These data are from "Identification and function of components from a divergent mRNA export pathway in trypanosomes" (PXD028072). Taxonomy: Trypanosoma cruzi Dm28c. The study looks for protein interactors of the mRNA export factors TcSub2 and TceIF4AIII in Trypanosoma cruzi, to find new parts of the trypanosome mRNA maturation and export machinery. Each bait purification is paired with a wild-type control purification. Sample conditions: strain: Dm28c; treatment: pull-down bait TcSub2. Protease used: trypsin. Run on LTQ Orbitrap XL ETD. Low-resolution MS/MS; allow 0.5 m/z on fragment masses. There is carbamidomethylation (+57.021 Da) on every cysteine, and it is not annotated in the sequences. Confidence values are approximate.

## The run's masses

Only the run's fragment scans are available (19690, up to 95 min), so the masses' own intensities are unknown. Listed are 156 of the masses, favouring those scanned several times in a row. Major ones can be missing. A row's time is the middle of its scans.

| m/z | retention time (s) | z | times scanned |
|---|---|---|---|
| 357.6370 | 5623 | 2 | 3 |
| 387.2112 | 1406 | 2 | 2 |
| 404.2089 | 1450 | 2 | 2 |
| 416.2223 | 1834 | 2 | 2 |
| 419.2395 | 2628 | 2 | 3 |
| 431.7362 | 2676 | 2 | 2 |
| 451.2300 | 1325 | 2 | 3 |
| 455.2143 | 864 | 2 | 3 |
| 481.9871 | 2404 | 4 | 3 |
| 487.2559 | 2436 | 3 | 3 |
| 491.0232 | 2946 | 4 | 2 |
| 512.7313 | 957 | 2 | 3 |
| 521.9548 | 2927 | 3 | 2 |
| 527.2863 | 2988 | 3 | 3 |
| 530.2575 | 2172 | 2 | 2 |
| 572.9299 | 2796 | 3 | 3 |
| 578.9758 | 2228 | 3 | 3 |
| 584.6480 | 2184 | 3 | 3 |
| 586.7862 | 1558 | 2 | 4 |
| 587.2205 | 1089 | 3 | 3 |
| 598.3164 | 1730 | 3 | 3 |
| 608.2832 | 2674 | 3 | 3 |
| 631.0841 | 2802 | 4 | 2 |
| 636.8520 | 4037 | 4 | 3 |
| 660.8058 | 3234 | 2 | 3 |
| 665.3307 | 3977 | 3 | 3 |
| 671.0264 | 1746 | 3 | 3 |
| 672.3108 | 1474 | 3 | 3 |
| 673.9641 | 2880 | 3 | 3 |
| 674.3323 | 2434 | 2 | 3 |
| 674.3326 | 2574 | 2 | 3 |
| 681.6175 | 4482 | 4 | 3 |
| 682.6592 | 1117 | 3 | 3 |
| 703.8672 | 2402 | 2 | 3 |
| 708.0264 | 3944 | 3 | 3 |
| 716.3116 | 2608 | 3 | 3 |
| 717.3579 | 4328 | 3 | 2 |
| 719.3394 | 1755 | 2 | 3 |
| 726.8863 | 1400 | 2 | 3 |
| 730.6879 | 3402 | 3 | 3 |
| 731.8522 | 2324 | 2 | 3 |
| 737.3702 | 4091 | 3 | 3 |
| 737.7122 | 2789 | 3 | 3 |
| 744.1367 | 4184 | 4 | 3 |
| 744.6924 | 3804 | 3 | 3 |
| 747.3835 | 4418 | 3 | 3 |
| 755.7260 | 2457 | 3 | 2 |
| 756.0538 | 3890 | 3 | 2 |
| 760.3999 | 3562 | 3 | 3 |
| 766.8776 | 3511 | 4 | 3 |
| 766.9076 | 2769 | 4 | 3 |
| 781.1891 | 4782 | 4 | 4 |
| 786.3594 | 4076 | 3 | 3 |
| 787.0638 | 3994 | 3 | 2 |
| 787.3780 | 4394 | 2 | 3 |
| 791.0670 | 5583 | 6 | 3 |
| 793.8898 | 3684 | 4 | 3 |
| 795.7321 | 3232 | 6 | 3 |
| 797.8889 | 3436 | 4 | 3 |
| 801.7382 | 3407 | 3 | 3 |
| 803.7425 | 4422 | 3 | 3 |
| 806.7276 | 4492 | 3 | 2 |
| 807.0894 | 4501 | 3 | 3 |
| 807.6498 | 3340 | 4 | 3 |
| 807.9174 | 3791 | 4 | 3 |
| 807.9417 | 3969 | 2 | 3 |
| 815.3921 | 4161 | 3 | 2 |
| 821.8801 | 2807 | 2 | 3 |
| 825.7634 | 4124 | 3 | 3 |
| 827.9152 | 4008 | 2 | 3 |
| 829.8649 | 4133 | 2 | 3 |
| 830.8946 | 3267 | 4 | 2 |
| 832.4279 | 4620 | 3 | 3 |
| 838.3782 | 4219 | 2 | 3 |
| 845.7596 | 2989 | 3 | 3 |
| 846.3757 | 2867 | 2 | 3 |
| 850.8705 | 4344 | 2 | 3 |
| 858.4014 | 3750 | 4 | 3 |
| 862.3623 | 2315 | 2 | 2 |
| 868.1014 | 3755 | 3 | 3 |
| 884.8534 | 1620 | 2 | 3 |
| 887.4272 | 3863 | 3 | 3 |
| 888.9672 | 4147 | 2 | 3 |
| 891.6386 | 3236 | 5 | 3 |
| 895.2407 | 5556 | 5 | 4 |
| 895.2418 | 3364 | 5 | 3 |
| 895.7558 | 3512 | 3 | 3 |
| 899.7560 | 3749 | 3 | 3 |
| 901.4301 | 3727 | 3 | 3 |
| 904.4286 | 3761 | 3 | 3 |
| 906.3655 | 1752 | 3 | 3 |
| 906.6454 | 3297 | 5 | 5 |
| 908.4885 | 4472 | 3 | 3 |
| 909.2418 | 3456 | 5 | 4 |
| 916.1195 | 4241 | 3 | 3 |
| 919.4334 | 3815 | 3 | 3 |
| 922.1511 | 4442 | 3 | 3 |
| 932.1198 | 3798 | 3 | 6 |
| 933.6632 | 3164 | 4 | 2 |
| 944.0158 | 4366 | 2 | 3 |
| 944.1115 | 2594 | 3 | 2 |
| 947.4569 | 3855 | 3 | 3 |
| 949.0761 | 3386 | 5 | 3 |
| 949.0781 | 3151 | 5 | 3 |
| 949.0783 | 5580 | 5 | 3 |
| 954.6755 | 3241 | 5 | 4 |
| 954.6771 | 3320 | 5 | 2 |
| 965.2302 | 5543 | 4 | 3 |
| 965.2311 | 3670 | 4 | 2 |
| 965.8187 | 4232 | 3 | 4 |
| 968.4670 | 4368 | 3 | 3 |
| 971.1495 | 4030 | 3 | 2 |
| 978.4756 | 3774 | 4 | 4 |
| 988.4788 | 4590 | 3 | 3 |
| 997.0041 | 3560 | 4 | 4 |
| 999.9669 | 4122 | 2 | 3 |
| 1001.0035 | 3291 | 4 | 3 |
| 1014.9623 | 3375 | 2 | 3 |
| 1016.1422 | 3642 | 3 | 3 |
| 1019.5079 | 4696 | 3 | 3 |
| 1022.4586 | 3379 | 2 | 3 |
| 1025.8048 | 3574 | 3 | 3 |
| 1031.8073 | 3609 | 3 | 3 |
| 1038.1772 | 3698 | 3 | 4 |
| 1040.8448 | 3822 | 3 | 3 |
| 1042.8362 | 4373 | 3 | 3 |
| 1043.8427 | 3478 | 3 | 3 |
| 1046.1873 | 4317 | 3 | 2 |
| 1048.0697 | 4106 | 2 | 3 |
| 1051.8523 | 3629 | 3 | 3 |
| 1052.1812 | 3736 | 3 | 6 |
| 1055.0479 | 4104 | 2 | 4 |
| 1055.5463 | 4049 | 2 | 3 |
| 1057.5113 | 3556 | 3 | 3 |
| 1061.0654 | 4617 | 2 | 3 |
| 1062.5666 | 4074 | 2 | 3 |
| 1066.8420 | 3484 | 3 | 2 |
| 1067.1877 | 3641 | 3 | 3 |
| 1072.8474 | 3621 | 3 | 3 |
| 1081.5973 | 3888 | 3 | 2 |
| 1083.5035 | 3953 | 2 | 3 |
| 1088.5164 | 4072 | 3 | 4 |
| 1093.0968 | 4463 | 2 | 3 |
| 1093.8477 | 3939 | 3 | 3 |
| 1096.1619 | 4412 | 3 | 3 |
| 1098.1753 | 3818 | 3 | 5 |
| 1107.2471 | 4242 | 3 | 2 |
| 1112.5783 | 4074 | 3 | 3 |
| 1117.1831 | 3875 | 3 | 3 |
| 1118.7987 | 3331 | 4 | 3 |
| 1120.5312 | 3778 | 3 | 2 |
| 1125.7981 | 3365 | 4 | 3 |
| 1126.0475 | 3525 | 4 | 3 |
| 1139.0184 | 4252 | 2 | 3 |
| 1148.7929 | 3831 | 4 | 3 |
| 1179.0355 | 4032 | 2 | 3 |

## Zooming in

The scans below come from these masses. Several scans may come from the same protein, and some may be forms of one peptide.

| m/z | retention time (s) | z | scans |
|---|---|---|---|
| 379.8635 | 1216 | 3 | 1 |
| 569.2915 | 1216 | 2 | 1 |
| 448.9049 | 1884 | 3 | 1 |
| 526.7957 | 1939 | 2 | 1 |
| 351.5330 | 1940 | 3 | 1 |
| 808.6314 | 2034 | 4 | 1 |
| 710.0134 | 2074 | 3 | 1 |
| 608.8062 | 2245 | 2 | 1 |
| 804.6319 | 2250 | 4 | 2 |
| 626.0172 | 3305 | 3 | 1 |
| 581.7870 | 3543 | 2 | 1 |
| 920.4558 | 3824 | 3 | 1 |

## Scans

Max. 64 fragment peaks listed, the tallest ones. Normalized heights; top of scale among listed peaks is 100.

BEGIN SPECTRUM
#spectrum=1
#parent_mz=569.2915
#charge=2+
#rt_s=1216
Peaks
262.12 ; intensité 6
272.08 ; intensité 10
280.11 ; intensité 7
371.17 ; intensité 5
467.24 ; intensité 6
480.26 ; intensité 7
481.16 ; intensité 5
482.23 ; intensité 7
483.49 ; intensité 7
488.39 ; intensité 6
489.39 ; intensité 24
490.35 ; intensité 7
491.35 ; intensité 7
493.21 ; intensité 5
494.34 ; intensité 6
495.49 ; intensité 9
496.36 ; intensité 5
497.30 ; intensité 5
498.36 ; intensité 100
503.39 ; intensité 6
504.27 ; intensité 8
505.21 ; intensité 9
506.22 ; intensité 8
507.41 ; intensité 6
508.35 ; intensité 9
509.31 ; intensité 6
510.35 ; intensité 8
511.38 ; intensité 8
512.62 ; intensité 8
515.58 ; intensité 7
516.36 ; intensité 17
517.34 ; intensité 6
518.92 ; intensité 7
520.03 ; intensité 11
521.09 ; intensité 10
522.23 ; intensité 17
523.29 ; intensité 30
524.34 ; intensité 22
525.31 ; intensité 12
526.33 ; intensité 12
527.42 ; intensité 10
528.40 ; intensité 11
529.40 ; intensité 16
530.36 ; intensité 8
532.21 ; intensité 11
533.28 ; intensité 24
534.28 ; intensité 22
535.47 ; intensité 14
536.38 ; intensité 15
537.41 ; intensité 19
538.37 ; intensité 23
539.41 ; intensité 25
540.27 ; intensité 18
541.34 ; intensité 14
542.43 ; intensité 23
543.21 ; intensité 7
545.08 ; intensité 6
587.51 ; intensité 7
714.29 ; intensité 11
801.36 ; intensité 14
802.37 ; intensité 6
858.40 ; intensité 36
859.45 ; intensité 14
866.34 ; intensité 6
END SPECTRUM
Peak annotations: 262.12 is b3-H2O+, 272.08 is y2+, 280.11 is b3+, 371.17 is y3+, 498.36 is y10++, 529.40 is y5+, 538.37 is b6+, 714.29 is y7+, 801.36 is y8+, 802.37 is y8+ 13C, 858.40 is y9+, 859.45 is y9+ 13C, 866.34 is b10+
Proposed peptide: AAHGSNASAVPR
Est. probability: 99%
Could also be: none found

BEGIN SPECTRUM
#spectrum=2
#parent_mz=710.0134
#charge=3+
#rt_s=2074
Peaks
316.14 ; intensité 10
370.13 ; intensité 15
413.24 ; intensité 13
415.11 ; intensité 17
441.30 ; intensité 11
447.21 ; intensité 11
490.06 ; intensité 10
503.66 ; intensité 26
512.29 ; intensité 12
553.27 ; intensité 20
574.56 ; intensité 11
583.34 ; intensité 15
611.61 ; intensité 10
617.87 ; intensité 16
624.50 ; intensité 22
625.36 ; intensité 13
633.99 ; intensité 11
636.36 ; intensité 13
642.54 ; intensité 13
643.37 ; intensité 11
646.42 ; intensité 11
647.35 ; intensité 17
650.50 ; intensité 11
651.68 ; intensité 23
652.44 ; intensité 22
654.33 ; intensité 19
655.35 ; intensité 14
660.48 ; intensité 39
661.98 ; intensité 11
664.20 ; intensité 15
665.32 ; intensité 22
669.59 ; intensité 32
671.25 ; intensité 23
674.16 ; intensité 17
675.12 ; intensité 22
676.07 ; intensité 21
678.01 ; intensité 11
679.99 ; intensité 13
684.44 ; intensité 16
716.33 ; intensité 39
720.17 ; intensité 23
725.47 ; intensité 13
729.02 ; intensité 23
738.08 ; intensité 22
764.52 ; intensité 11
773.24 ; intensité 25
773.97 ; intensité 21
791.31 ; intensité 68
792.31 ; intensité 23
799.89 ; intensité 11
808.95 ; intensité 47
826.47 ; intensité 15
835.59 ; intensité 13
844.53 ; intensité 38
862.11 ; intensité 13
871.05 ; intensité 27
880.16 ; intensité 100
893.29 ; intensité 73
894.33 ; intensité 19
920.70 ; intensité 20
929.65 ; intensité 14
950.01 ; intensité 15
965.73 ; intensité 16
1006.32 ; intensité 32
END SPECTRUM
Peak annotations: 370.13 is b5+, 441.30 is b6+, 512.29 is b7+, 583.34 is b8+ or b14++, 633.99 is b15++, 636.36 is b9-H2O+, 654.33 is b9+, 660.48 is b16-H2O++, 669.59 is b16++, 720.17 is y7+, 725.47 is b10+, 738.08 is y15++, 791.31 is y8+, 792.31 is y8+ 13C, 808.95 is y17++, 826.47 is b11+, 844.53 is y18++, 880.16 is y19++, 929.65 is y20++
Proposed peptide: GAAAVAAAAATTTHTAAGTNGDEK
Est. probability: 90%
Could also be: none found

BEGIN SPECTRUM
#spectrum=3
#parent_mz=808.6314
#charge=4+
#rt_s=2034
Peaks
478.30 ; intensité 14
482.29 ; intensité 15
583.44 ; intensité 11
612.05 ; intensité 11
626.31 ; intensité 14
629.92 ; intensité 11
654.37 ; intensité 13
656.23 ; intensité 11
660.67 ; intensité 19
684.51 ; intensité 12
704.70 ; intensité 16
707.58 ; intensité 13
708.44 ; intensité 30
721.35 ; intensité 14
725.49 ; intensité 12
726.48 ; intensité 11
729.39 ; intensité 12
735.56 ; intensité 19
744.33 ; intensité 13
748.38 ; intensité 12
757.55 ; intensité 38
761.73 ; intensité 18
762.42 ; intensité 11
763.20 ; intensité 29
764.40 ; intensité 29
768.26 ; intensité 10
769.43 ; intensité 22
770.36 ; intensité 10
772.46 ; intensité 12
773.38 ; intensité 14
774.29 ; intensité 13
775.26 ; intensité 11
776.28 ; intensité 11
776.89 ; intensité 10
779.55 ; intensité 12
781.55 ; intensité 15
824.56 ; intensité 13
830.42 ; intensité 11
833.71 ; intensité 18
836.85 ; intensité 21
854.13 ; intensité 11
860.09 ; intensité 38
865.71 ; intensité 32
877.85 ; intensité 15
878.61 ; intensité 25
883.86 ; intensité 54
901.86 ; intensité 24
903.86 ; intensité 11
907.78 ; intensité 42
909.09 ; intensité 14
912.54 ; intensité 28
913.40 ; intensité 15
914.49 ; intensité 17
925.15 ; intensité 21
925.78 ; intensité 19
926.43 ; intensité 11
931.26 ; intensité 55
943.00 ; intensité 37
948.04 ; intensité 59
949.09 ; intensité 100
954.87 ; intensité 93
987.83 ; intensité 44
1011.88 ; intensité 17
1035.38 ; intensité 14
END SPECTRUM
Peak annotations: 583.44 is b8+ or b14++, 654.37 is b9+, 725.49 is b10+, 883.86 is y17++ or y27+++, 907.78 is y28+++, 912.54 is y18++, 931.26 is y29+++, 948.04 is y19++, 954.87 is y30+++, 987.83 is y31+++
Proposed peptide: GAAAVAAAAATTTHTAAGTNGDEKGNSNIM(ox)SGGNR
Est. probability: 99%
Could also be: none found

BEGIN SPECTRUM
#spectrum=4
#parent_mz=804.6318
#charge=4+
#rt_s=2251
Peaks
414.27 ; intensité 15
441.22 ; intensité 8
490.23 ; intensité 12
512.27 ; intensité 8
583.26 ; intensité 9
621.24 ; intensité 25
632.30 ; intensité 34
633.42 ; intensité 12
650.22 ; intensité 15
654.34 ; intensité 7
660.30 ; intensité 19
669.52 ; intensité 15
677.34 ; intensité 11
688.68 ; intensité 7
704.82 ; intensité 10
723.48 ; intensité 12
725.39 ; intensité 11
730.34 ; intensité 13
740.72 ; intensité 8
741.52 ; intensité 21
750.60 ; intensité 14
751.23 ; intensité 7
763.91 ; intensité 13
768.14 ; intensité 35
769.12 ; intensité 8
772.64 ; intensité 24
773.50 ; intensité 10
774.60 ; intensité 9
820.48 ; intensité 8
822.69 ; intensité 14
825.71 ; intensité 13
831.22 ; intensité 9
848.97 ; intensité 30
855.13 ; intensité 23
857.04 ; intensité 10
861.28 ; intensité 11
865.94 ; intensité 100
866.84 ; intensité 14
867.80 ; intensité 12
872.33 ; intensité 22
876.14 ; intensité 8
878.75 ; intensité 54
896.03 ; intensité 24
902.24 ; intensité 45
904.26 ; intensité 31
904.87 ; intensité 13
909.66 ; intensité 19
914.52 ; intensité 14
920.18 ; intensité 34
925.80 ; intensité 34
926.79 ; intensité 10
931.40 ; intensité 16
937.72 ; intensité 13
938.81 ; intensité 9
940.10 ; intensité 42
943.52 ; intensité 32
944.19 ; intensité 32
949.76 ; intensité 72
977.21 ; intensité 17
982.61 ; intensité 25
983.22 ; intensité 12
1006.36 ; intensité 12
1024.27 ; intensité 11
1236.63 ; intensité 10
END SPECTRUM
Against scan 3, this peptide measures about 16.00 Da lighter. Recurring here: scan 3's b9+ and b10+. Moved by the same mass, divided by the ion's charge: that scan's y18++ to 904.26, y19++ to 940.10, y28+++ to 902.24, y29+++ to 925.80, y30+++ to 949.76.
Peak annotations: 441.22 is b6+, 490.23 is y5+, 512.27 is b7+, 583.26 is b8+ or b14++, 621.24 is y6+, 654.34 is b9+, 669.52 is b16++, 704.82 is b17++, 725.39 is b10+, 730.34 is y22+++, 763.91 is y23+++, 865.94 is b29+++, 876.14 is y17++, 878.75 is y27+++, 902.24 is y28+++, 904.26 is y18++, 925.80 is y29+++, 940.10 is y19++, 949.76 is y30+++, 982.61 is b23-H2O++ or y31+++, 1006.36 is y32+++
Proposed peptide: GAAAVAAAAATTTHTAAGTNGDEKGNSNIMSGGNR
Est. probability: 99%
Could also be: none found

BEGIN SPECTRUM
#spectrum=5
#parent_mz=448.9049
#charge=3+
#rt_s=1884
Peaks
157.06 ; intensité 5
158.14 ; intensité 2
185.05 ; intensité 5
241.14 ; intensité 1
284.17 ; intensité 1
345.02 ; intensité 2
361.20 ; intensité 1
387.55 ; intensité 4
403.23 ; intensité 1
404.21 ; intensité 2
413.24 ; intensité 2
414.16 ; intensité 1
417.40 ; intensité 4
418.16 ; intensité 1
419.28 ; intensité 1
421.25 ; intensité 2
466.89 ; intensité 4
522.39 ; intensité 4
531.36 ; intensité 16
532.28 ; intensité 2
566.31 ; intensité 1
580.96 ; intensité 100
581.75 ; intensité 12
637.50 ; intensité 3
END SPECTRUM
Peak annotations: 157.06 is a2+, 185.05 is b2+, 387.55 is y11+++, 417.40 is y8++, 466.89 is y9++, 522.39 is y10-H2O++, 531.36 is y10++, 580.96 is y11++, 637.50 is y12++
Proposed peptide: ALVEVGGEEDAKK
Est. probability: 90%
Could also be: none found

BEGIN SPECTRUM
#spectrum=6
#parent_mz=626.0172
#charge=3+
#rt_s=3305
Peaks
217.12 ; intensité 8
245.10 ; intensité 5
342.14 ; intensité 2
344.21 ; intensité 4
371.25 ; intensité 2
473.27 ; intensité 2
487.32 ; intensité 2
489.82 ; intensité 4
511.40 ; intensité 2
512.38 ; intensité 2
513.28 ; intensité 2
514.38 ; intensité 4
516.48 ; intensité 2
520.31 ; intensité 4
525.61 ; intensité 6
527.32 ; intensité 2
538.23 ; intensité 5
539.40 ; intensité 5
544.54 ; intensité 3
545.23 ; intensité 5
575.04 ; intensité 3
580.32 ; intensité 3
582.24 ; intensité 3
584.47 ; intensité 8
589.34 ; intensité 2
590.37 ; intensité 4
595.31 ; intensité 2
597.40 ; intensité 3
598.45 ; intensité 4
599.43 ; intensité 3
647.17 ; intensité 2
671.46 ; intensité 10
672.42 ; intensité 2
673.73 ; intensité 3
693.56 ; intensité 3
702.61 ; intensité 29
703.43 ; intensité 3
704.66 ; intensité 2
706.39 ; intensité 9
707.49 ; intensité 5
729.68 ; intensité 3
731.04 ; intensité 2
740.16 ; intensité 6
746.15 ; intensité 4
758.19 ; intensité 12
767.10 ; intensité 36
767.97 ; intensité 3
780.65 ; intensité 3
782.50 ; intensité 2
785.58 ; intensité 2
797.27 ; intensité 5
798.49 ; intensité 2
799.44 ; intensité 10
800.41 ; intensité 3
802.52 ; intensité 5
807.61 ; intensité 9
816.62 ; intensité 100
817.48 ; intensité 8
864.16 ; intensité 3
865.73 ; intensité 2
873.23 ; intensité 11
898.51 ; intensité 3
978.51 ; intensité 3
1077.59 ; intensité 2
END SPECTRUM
Peak annotations: 217.12 is a2+ or y2-NH3+, 245.10 is b2+, 344.21 is b3+, 473.27 is b4+, 487.32 is y5+, 489.82 is b9++, 575.04 is y11++, 584.47 is y6+, 671.46 is y7+, 672.42 is y7+ 13C, 702.61 is y14++, 758.19 is y15-H2O++, 767.10 is y15++, 799.44 is y8+, 800.41 is y8+ 13C, 807.61 is y16-H2O++, 816.62 is y16++, 873.23 is y17++, 898.51 is y9+, 978.51 is b9+, 1077.59 is b10+
Proposed peptide: MLVEGVVHLVQSPPVGSK
Est. probability: 99%
Could also be: none found

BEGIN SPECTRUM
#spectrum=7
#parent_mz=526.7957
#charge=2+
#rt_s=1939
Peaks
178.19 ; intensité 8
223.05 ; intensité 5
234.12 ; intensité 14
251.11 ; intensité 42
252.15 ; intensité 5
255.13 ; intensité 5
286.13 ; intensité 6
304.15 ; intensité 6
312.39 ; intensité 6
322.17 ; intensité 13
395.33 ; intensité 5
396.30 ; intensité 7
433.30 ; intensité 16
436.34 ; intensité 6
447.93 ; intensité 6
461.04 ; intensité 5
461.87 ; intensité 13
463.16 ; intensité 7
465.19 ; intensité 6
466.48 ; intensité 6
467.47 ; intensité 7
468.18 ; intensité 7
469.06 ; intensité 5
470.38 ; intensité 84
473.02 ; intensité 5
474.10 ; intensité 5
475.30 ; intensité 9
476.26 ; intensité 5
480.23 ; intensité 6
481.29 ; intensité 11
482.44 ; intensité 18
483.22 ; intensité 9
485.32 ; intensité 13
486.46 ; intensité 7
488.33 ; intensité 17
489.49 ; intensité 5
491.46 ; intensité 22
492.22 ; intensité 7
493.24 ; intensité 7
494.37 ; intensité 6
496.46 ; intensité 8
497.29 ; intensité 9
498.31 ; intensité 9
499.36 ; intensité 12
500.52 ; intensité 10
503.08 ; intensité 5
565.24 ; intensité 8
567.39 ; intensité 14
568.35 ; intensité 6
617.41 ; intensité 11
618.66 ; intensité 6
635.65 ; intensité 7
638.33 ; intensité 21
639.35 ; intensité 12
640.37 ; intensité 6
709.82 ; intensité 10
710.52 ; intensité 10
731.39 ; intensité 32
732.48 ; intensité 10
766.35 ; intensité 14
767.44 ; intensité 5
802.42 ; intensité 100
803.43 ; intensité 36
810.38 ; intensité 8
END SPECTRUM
Peak annotations: 223.05 is a2+, 251.11 is b2+, 304.15 is b3-H2O+, 322.17 is b3+, 436.34 is b4+, 470.38 is y8++, 488.33 is y4+, 489.49 is y4+ 13C, 565.24 is b5+, 617.41 is y5+, 731.39 is y6+, 732.48 is y6+ 13C, 802.42 is y7+, 803.43 is y7+ 13C
Proposed peptide: LHANESLLR
Est. probability: 99%
Could also be: none found

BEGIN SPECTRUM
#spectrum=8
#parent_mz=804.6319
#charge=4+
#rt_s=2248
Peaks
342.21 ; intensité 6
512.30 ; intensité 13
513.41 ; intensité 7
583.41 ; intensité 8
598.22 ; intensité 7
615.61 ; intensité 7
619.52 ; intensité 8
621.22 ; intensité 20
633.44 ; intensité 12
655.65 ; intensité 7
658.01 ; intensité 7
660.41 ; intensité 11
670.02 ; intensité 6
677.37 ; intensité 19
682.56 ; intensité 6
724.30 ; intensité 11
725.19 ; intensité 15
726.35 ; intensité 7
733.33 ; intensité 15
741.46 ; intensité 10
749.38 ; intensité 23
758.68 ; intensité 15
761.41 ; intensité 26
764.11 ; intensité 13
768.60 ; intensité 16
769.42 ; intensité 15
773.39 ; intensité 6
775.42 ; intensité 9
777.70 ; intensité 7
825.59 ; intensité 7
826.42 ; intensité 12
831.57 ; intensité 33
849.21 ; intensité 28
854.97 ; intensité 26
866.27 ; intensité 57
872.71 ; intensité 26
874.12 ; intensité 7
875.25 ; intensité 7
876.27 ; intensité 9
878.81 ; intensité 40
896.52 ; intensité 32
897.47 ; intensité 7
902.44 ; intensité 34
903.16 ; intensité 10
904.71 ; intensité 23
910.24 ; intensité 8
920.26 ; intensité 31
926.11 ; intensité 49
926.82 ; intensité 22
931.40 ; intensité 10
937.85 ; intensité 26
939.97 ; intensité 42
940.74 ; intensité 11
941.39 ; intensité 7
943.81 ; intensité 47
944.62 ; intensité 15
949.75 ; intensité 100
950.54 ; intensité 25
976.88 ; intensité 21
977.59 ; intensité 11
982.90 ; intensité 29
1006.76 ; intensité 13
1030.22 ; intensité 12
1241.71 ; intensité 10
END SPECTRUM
Same precursor as scan 4 and at about the same time. The peaks in common include that scan's y6+, y17++, y18++, y19++, y27+++, y28+++, y29+++ and y30+++.
Peak annotations: 342.21 is a5+, 512.30 is b7+, 583.41 is b8+ or b14++, 621.22 is y6+, 682.56 is y13++, 733.33 is b18++, 768.60 is y15++, 826.42 is b11+, 854.97 is y26+++, 876.27 is y17++, 878.81 is y27+++, 902.44 is y28+++, 904.71 is y18++, 926.11 is y29+++, 926.82 is b22++, 939.97 is y19++, 949.75 is y30+++, 1241.71 is b28++
Proposed peptide: GAAAVAAAAATTTHTAAGTNGDEKGNSNIMSGGNR
Est. probability: 99%
Could also be: none found

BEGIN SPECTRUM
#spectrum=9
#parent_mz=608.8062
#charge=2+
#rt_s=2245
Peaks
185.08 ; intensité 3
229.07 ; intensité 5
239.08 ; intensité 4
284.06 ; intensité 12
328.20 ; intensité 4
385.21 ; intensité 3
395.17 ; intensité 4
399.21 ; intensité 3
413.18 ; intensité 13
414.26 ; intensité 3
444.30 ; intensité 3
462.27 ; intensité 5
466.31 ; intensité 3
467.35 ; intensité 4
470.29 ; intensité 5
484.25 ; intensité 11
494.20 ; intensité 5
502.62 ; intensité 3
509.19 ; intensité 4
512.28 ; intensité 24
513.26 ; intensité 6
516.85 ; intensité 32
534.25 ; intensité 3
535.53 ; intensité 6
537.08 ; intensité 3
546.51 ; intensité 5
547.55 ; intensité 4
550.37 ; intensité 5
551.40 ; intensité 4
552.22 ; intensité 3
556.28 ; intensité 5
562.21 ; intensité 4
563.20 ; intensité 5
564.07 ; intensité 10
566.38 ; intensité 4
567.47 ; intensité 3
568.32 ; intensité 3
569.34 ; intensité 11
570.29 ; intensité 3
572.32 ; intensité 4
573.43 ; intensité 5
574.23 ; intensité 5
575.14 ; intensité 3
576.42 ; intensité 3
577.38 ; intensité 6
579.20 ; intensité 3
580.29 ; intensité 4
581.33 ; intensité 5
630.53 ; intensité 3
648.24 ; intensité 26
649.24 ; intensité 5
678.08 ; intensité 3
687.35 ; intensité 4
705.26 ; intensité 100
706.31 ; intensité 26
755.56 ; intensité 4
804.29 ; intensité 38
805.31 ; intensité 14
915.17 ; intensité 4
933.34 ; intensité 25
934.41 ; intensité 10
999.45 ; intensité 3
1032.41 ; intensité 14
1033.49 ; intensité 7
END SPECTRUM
Peak annotations: 185.08 is b2+, 284.06 is b3+, 385.21 is a4+, 395.17 is b4-H2O+, 413.18 is b4+, 414.26 is b4+ 13C, 462.27 is y4+, 484.25 is a5+, 494.20 is b5-H2O+, 512.28 is b5+, 513.26 is b5+ 13C, 516.85 is y10++, 569.34 is b6+, 570.29 is b6+ 13C, 648.24 is y6+, 649.24 is y6+ 13C, 705.26 is y7+, 706.31 is y7+ 13C, 804.29 is y8+, 805.31 is y8+ 13C, 933.34 is y9+, 934.41 is y9+ 13C, 999.45 is b10+, 1032.41 is y10+, 1033.49 is y10+ 13C
Proposed peptide: ALVEVGGEEDAK
Est. probability: 99%
Could also be: none found

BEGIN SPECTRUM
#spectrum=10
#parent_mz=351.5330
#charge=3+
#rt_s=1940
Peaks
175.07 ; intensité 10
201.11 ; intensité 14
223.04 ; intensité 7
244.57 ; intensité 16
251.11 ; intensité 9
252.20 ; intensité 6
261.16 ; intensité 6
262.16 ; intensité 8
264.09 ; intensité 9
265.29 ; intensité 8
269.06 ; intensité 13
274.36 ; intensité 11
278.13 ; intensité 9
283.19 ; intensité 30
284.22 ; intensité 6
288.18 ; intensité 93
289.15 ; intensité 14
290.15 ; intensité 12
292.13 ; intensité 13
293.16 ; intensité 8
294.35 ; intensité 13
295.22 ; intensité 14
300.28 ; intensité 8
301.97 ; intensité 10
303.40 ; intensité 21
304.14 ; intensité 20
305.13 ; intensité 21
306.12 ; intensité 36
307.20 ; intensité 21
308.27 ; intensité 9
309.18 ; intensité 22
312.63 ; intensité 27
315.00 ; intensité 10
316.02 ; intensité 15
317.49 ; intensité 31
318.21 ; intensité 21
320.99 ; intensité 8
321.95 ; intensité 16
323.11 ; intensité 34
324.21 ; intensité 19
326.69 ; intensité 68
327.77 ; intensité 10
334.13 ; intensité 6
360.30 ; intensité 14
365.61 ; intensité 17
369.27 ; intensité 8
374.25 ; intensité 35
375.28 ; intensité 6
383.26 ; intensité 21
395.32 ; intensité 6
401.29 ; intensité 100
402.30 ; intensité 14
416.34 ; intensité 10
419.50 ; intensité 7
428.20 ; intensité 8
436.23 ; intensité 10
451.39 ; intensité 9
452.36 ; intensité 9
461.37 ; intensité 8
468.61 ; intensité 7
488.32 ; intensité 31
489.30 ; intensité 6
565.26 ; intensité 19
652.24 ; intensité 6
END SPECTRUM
Same neutral mass as scan 7, in a different charge state and at about the same time. Shared peaks include that scan's b2+, b4+, b5+ and y4+.
Peak annotations: 175.07 is y1+, 244.57 is y4++, 251.11 is b2+, 283.19 is b5++, 288.18 is y2+, 304.14 is b3-H2O+, 309.18 is y5++, 326.69 is b6++, 374.25 is b7-H2O++, 383.26 is b7++ or y3-H2O+, 401.29 is y3+, 402.30 is y3+ 13C, 436.23 is b4+, 488.32 is y4+, 489.30 is y4+ 13C, 565.26 is b5+, 652.24 is b6+
Proposed peptide: LHANESLLR
Est. probability: 99%
Could also be: none found

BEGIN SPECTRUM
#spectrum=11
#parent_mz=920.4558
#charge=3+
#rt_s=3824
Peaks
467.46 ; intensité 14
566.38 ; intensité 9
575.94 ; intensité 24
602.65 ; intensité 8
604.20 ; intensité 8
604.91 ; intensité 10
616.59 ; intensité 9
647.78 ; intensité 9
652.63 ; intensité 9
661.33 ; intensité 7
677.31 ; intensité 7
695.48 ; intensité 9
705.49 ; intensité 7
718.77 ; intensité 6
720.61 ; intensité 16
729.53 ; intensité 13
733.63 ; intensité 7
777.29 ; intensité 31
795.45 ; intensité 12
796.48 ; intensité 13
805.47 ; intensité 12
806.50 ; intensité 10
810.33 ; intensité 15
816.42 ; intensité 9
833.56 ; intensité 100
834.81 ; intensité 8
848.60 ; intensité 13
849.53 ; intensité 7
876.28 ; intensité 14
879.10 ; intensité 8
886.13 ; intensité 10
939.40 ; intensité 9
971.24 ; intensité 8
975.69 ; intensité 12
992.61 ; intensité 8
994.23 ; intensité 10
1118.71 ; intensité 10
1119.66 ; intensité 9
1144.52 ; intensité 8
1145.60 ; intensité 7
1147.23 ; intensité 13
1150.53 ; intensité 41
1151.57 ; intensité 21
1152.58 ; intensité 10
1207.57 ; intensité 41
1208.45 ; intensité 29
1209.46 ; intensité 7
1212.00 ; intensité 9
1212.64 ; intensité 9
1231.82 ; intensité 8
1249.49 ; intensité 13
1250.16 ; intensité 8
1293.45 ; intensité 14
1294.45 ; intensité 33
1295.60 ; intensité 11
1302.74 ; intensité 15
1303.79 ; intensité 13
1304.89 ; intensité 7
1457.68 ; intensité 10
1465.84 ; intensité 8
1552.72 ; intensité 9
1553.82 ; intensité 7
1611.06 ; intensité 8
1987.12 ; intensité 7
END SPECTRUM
Peak annotations: 566.38 is y4+, 575.94 is y9++, 604.20 is y10++, 616.59 is b12++, 647.78 is y11++, 677.31 is y5-H2O+, 695.48 is y5+, 729.53 is y12++, 733.63 is b14++, 777.29 is b15++, 796.48 is b16-H2O++, 805.47 is b8+ or b16++, 810.33 is y6+, 816.42 is y22+++, 848.60 is a9+ or y23-H2O+++, 886.13 is y15++, 939.40 is y7+, 975.69 is b19++, 1118.71 is b11+, 1119.66 is b11+ 13C, 1147.23 is b22++, 1150.53 is y9+, 1151.57 is y9+ 13C, 1207.57 is y10+, 1208.45 is y10+ 13C, 1212.00 is b23++, 1231.82 is b12+, 1293.45 is b24++, 1294.45 is y11+, 1295.60 is y11+ 13C, 1302.74 is b13+, 1303.79 is b13+ 13C, 1457.68 is y12+, 1465.84 is b14+, 1552.72 is b15+, 1553.82 is b15+ 13C
Proposed peptide: VVDALHGIALELAYSGPNEDEVEYR
Est. probability: 99%
Could also be: none found

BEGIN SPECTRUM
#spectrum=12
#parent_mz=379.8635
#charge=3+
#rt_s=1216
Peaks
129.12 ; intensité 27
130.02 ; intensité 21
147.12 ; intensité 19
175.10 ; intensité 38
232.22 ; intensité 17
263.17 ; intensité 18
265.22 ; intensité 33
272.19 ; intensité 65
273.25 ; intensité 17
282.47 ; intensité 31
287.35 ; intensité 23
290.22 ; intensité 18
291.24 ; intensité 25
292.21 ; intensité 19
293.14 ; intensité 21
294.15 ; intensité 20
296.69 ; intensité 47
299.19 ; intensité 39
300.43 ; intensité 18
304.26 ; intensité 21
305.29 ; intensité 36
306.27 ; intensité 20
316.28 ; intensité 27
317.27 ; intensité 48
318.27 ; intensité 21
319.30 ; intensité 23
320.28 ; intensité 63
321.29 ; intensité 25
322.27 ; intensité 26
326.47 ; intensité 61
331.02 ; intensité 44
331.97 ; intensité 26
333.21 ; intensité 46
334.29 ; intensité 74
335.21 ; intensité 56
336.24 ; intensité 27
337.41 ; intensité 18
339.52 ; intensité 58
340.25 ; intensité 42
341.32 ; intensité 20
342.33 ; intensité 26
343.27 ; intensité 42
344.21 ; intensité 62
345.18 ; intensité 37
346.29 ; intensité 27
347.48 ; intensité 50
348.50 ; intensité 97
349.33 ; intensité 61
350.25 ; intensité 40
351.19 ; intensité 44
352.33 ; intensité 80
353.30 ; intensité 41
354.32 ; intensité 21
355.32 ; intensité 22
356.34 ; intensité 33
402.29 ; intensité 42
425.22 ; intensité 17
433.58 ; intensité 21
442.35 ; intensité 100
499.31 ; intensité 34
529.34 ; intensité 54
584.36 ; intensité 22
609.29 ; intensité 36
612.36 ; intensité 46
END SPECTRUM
Peak annotations: 175.10 is y1+, 272.19 is y2+, 305.29 is b7++, 442.35 is y4+, 529.34 is y5+, 609.29 is b7+
Proposed peptide: AAHGSNASAVPR
Est. probability: 98%
Could also be: none found

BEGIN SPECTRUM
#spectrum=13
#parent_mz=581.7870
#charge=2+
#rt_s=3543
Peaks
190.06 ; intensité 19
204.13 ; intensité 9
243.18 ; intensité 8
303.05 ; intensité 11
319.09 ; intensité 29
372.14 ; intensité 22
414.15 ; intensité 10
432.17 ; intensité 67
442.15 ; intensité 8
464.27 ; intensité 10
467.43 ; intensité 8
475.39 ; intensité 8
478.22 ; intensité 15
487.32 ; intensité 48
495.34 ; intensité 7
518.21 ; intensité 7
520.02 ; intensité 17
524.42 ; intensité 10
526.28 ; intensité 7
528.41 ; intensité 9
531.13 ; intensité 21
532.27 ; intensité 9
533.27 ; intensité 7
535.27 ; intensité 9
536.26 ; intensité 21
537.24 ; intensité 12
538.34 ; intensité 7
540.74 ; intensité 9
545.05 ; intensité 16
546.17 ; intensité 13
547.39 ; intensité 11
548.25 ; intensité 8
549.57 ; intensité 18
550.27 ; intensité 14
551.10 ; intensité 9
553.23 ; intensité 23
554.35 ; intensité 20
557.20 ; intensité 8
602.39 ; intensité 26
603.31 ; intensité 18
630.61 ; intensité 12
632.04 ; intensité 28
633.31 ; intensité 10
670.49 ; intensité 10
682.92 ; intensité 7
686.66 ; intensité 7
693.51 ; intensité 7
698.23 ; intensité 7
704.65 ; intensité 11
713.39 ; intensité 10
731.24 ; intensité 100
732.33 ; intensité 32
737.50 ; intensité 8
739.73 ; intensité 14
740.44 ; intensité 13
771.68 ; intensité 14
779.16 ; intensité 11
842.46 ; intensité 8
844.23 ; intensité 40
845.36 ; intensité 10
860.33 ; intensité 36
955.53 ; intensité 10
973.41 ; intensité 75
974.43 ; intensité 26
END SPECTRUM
Peak annotations: 190.06 is b1+, 204.13 is y2+, 303.05 is b2+, 319.09 is y3+, 414.15 is b3-H2O+ or y4-H2O+, 432.17 is y4+ or b3+, 487.32 is y9++, 531.13 is y5+, 532.27 is y5+ 13C, 602.39 is y6+, 632.04 is b5+, 731.24 is y7+ or b6+, 842.46 is y8-H2O+, 844.23 is b7+, 845.36 is b7+ 13C, 860.33 is y8+, 973.41 is y9+, 974.43 is y9+ 13C
Proposed peptide: (ac)-M(ox)LEEAVLDGK
Est. probability: 99%
Could also be: none found

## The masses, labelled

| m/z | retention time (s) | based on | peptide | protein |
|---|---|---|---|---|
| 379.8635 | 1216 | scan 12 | AAHGSNASAVPR | Uncharacterized protein (V5BF96) |
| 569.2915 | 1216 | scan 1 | AAHGSNASAVPR | Uncharacterized protein (V5BF96) |
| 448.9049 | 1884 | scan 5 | ALVEVGGEEDAKK | Uncharacterized protein (V5BF96) |
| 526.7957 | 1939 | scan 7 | LHANESLLR | Uncharacterized protein (V5BF96) |
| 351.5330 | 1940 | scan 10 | LHANESLLR | Uncharacterized protein (V5BF96) |
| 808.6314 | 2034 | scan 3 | GAAAVAAAAATTTHTAAGTNGDEKGNSNIM(ox)SGGNR | Uncharacterized protein (V5BF96) |
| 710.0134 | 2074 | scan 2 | GAAAVAAAAATTTHTAAGTNGDEK | Uncharacterized protein (V5BF96) |
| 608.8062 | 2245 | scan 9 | ALVEVGGEEDAK | Uncharacterized protein (V5BF96) |
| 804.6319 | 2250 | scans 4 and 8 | GAAAVAAAAATTTHTAAGTNGDEKGNSNIMSGGNR | Uncharacterized protein (V5BF96) |
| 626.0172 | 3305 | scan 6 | MLVEGVVHLVQSPPVGSK | Uncharacterized protein (V5BF96) |
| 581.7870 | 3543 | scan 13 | (ac)-M(ox)LEEAVLDGK | Uncharacterized protein (V5BF96) |
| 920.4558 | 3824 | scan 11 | VVDALHGIALELAYSGPNEDEVEYR | Uncharacterized protein (V5BF96) |

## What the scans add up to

- Scans 1, 2, 3, 4, 5, 6, 7, 8, 9, 10, 11, 12 and 13: 9 peptides of Uncharacterized protein (TCDM_04906, V5BF96). These scans cover residues 1-10, 21-29, 116-145, 155-189 and 325-362 of its 623 residues.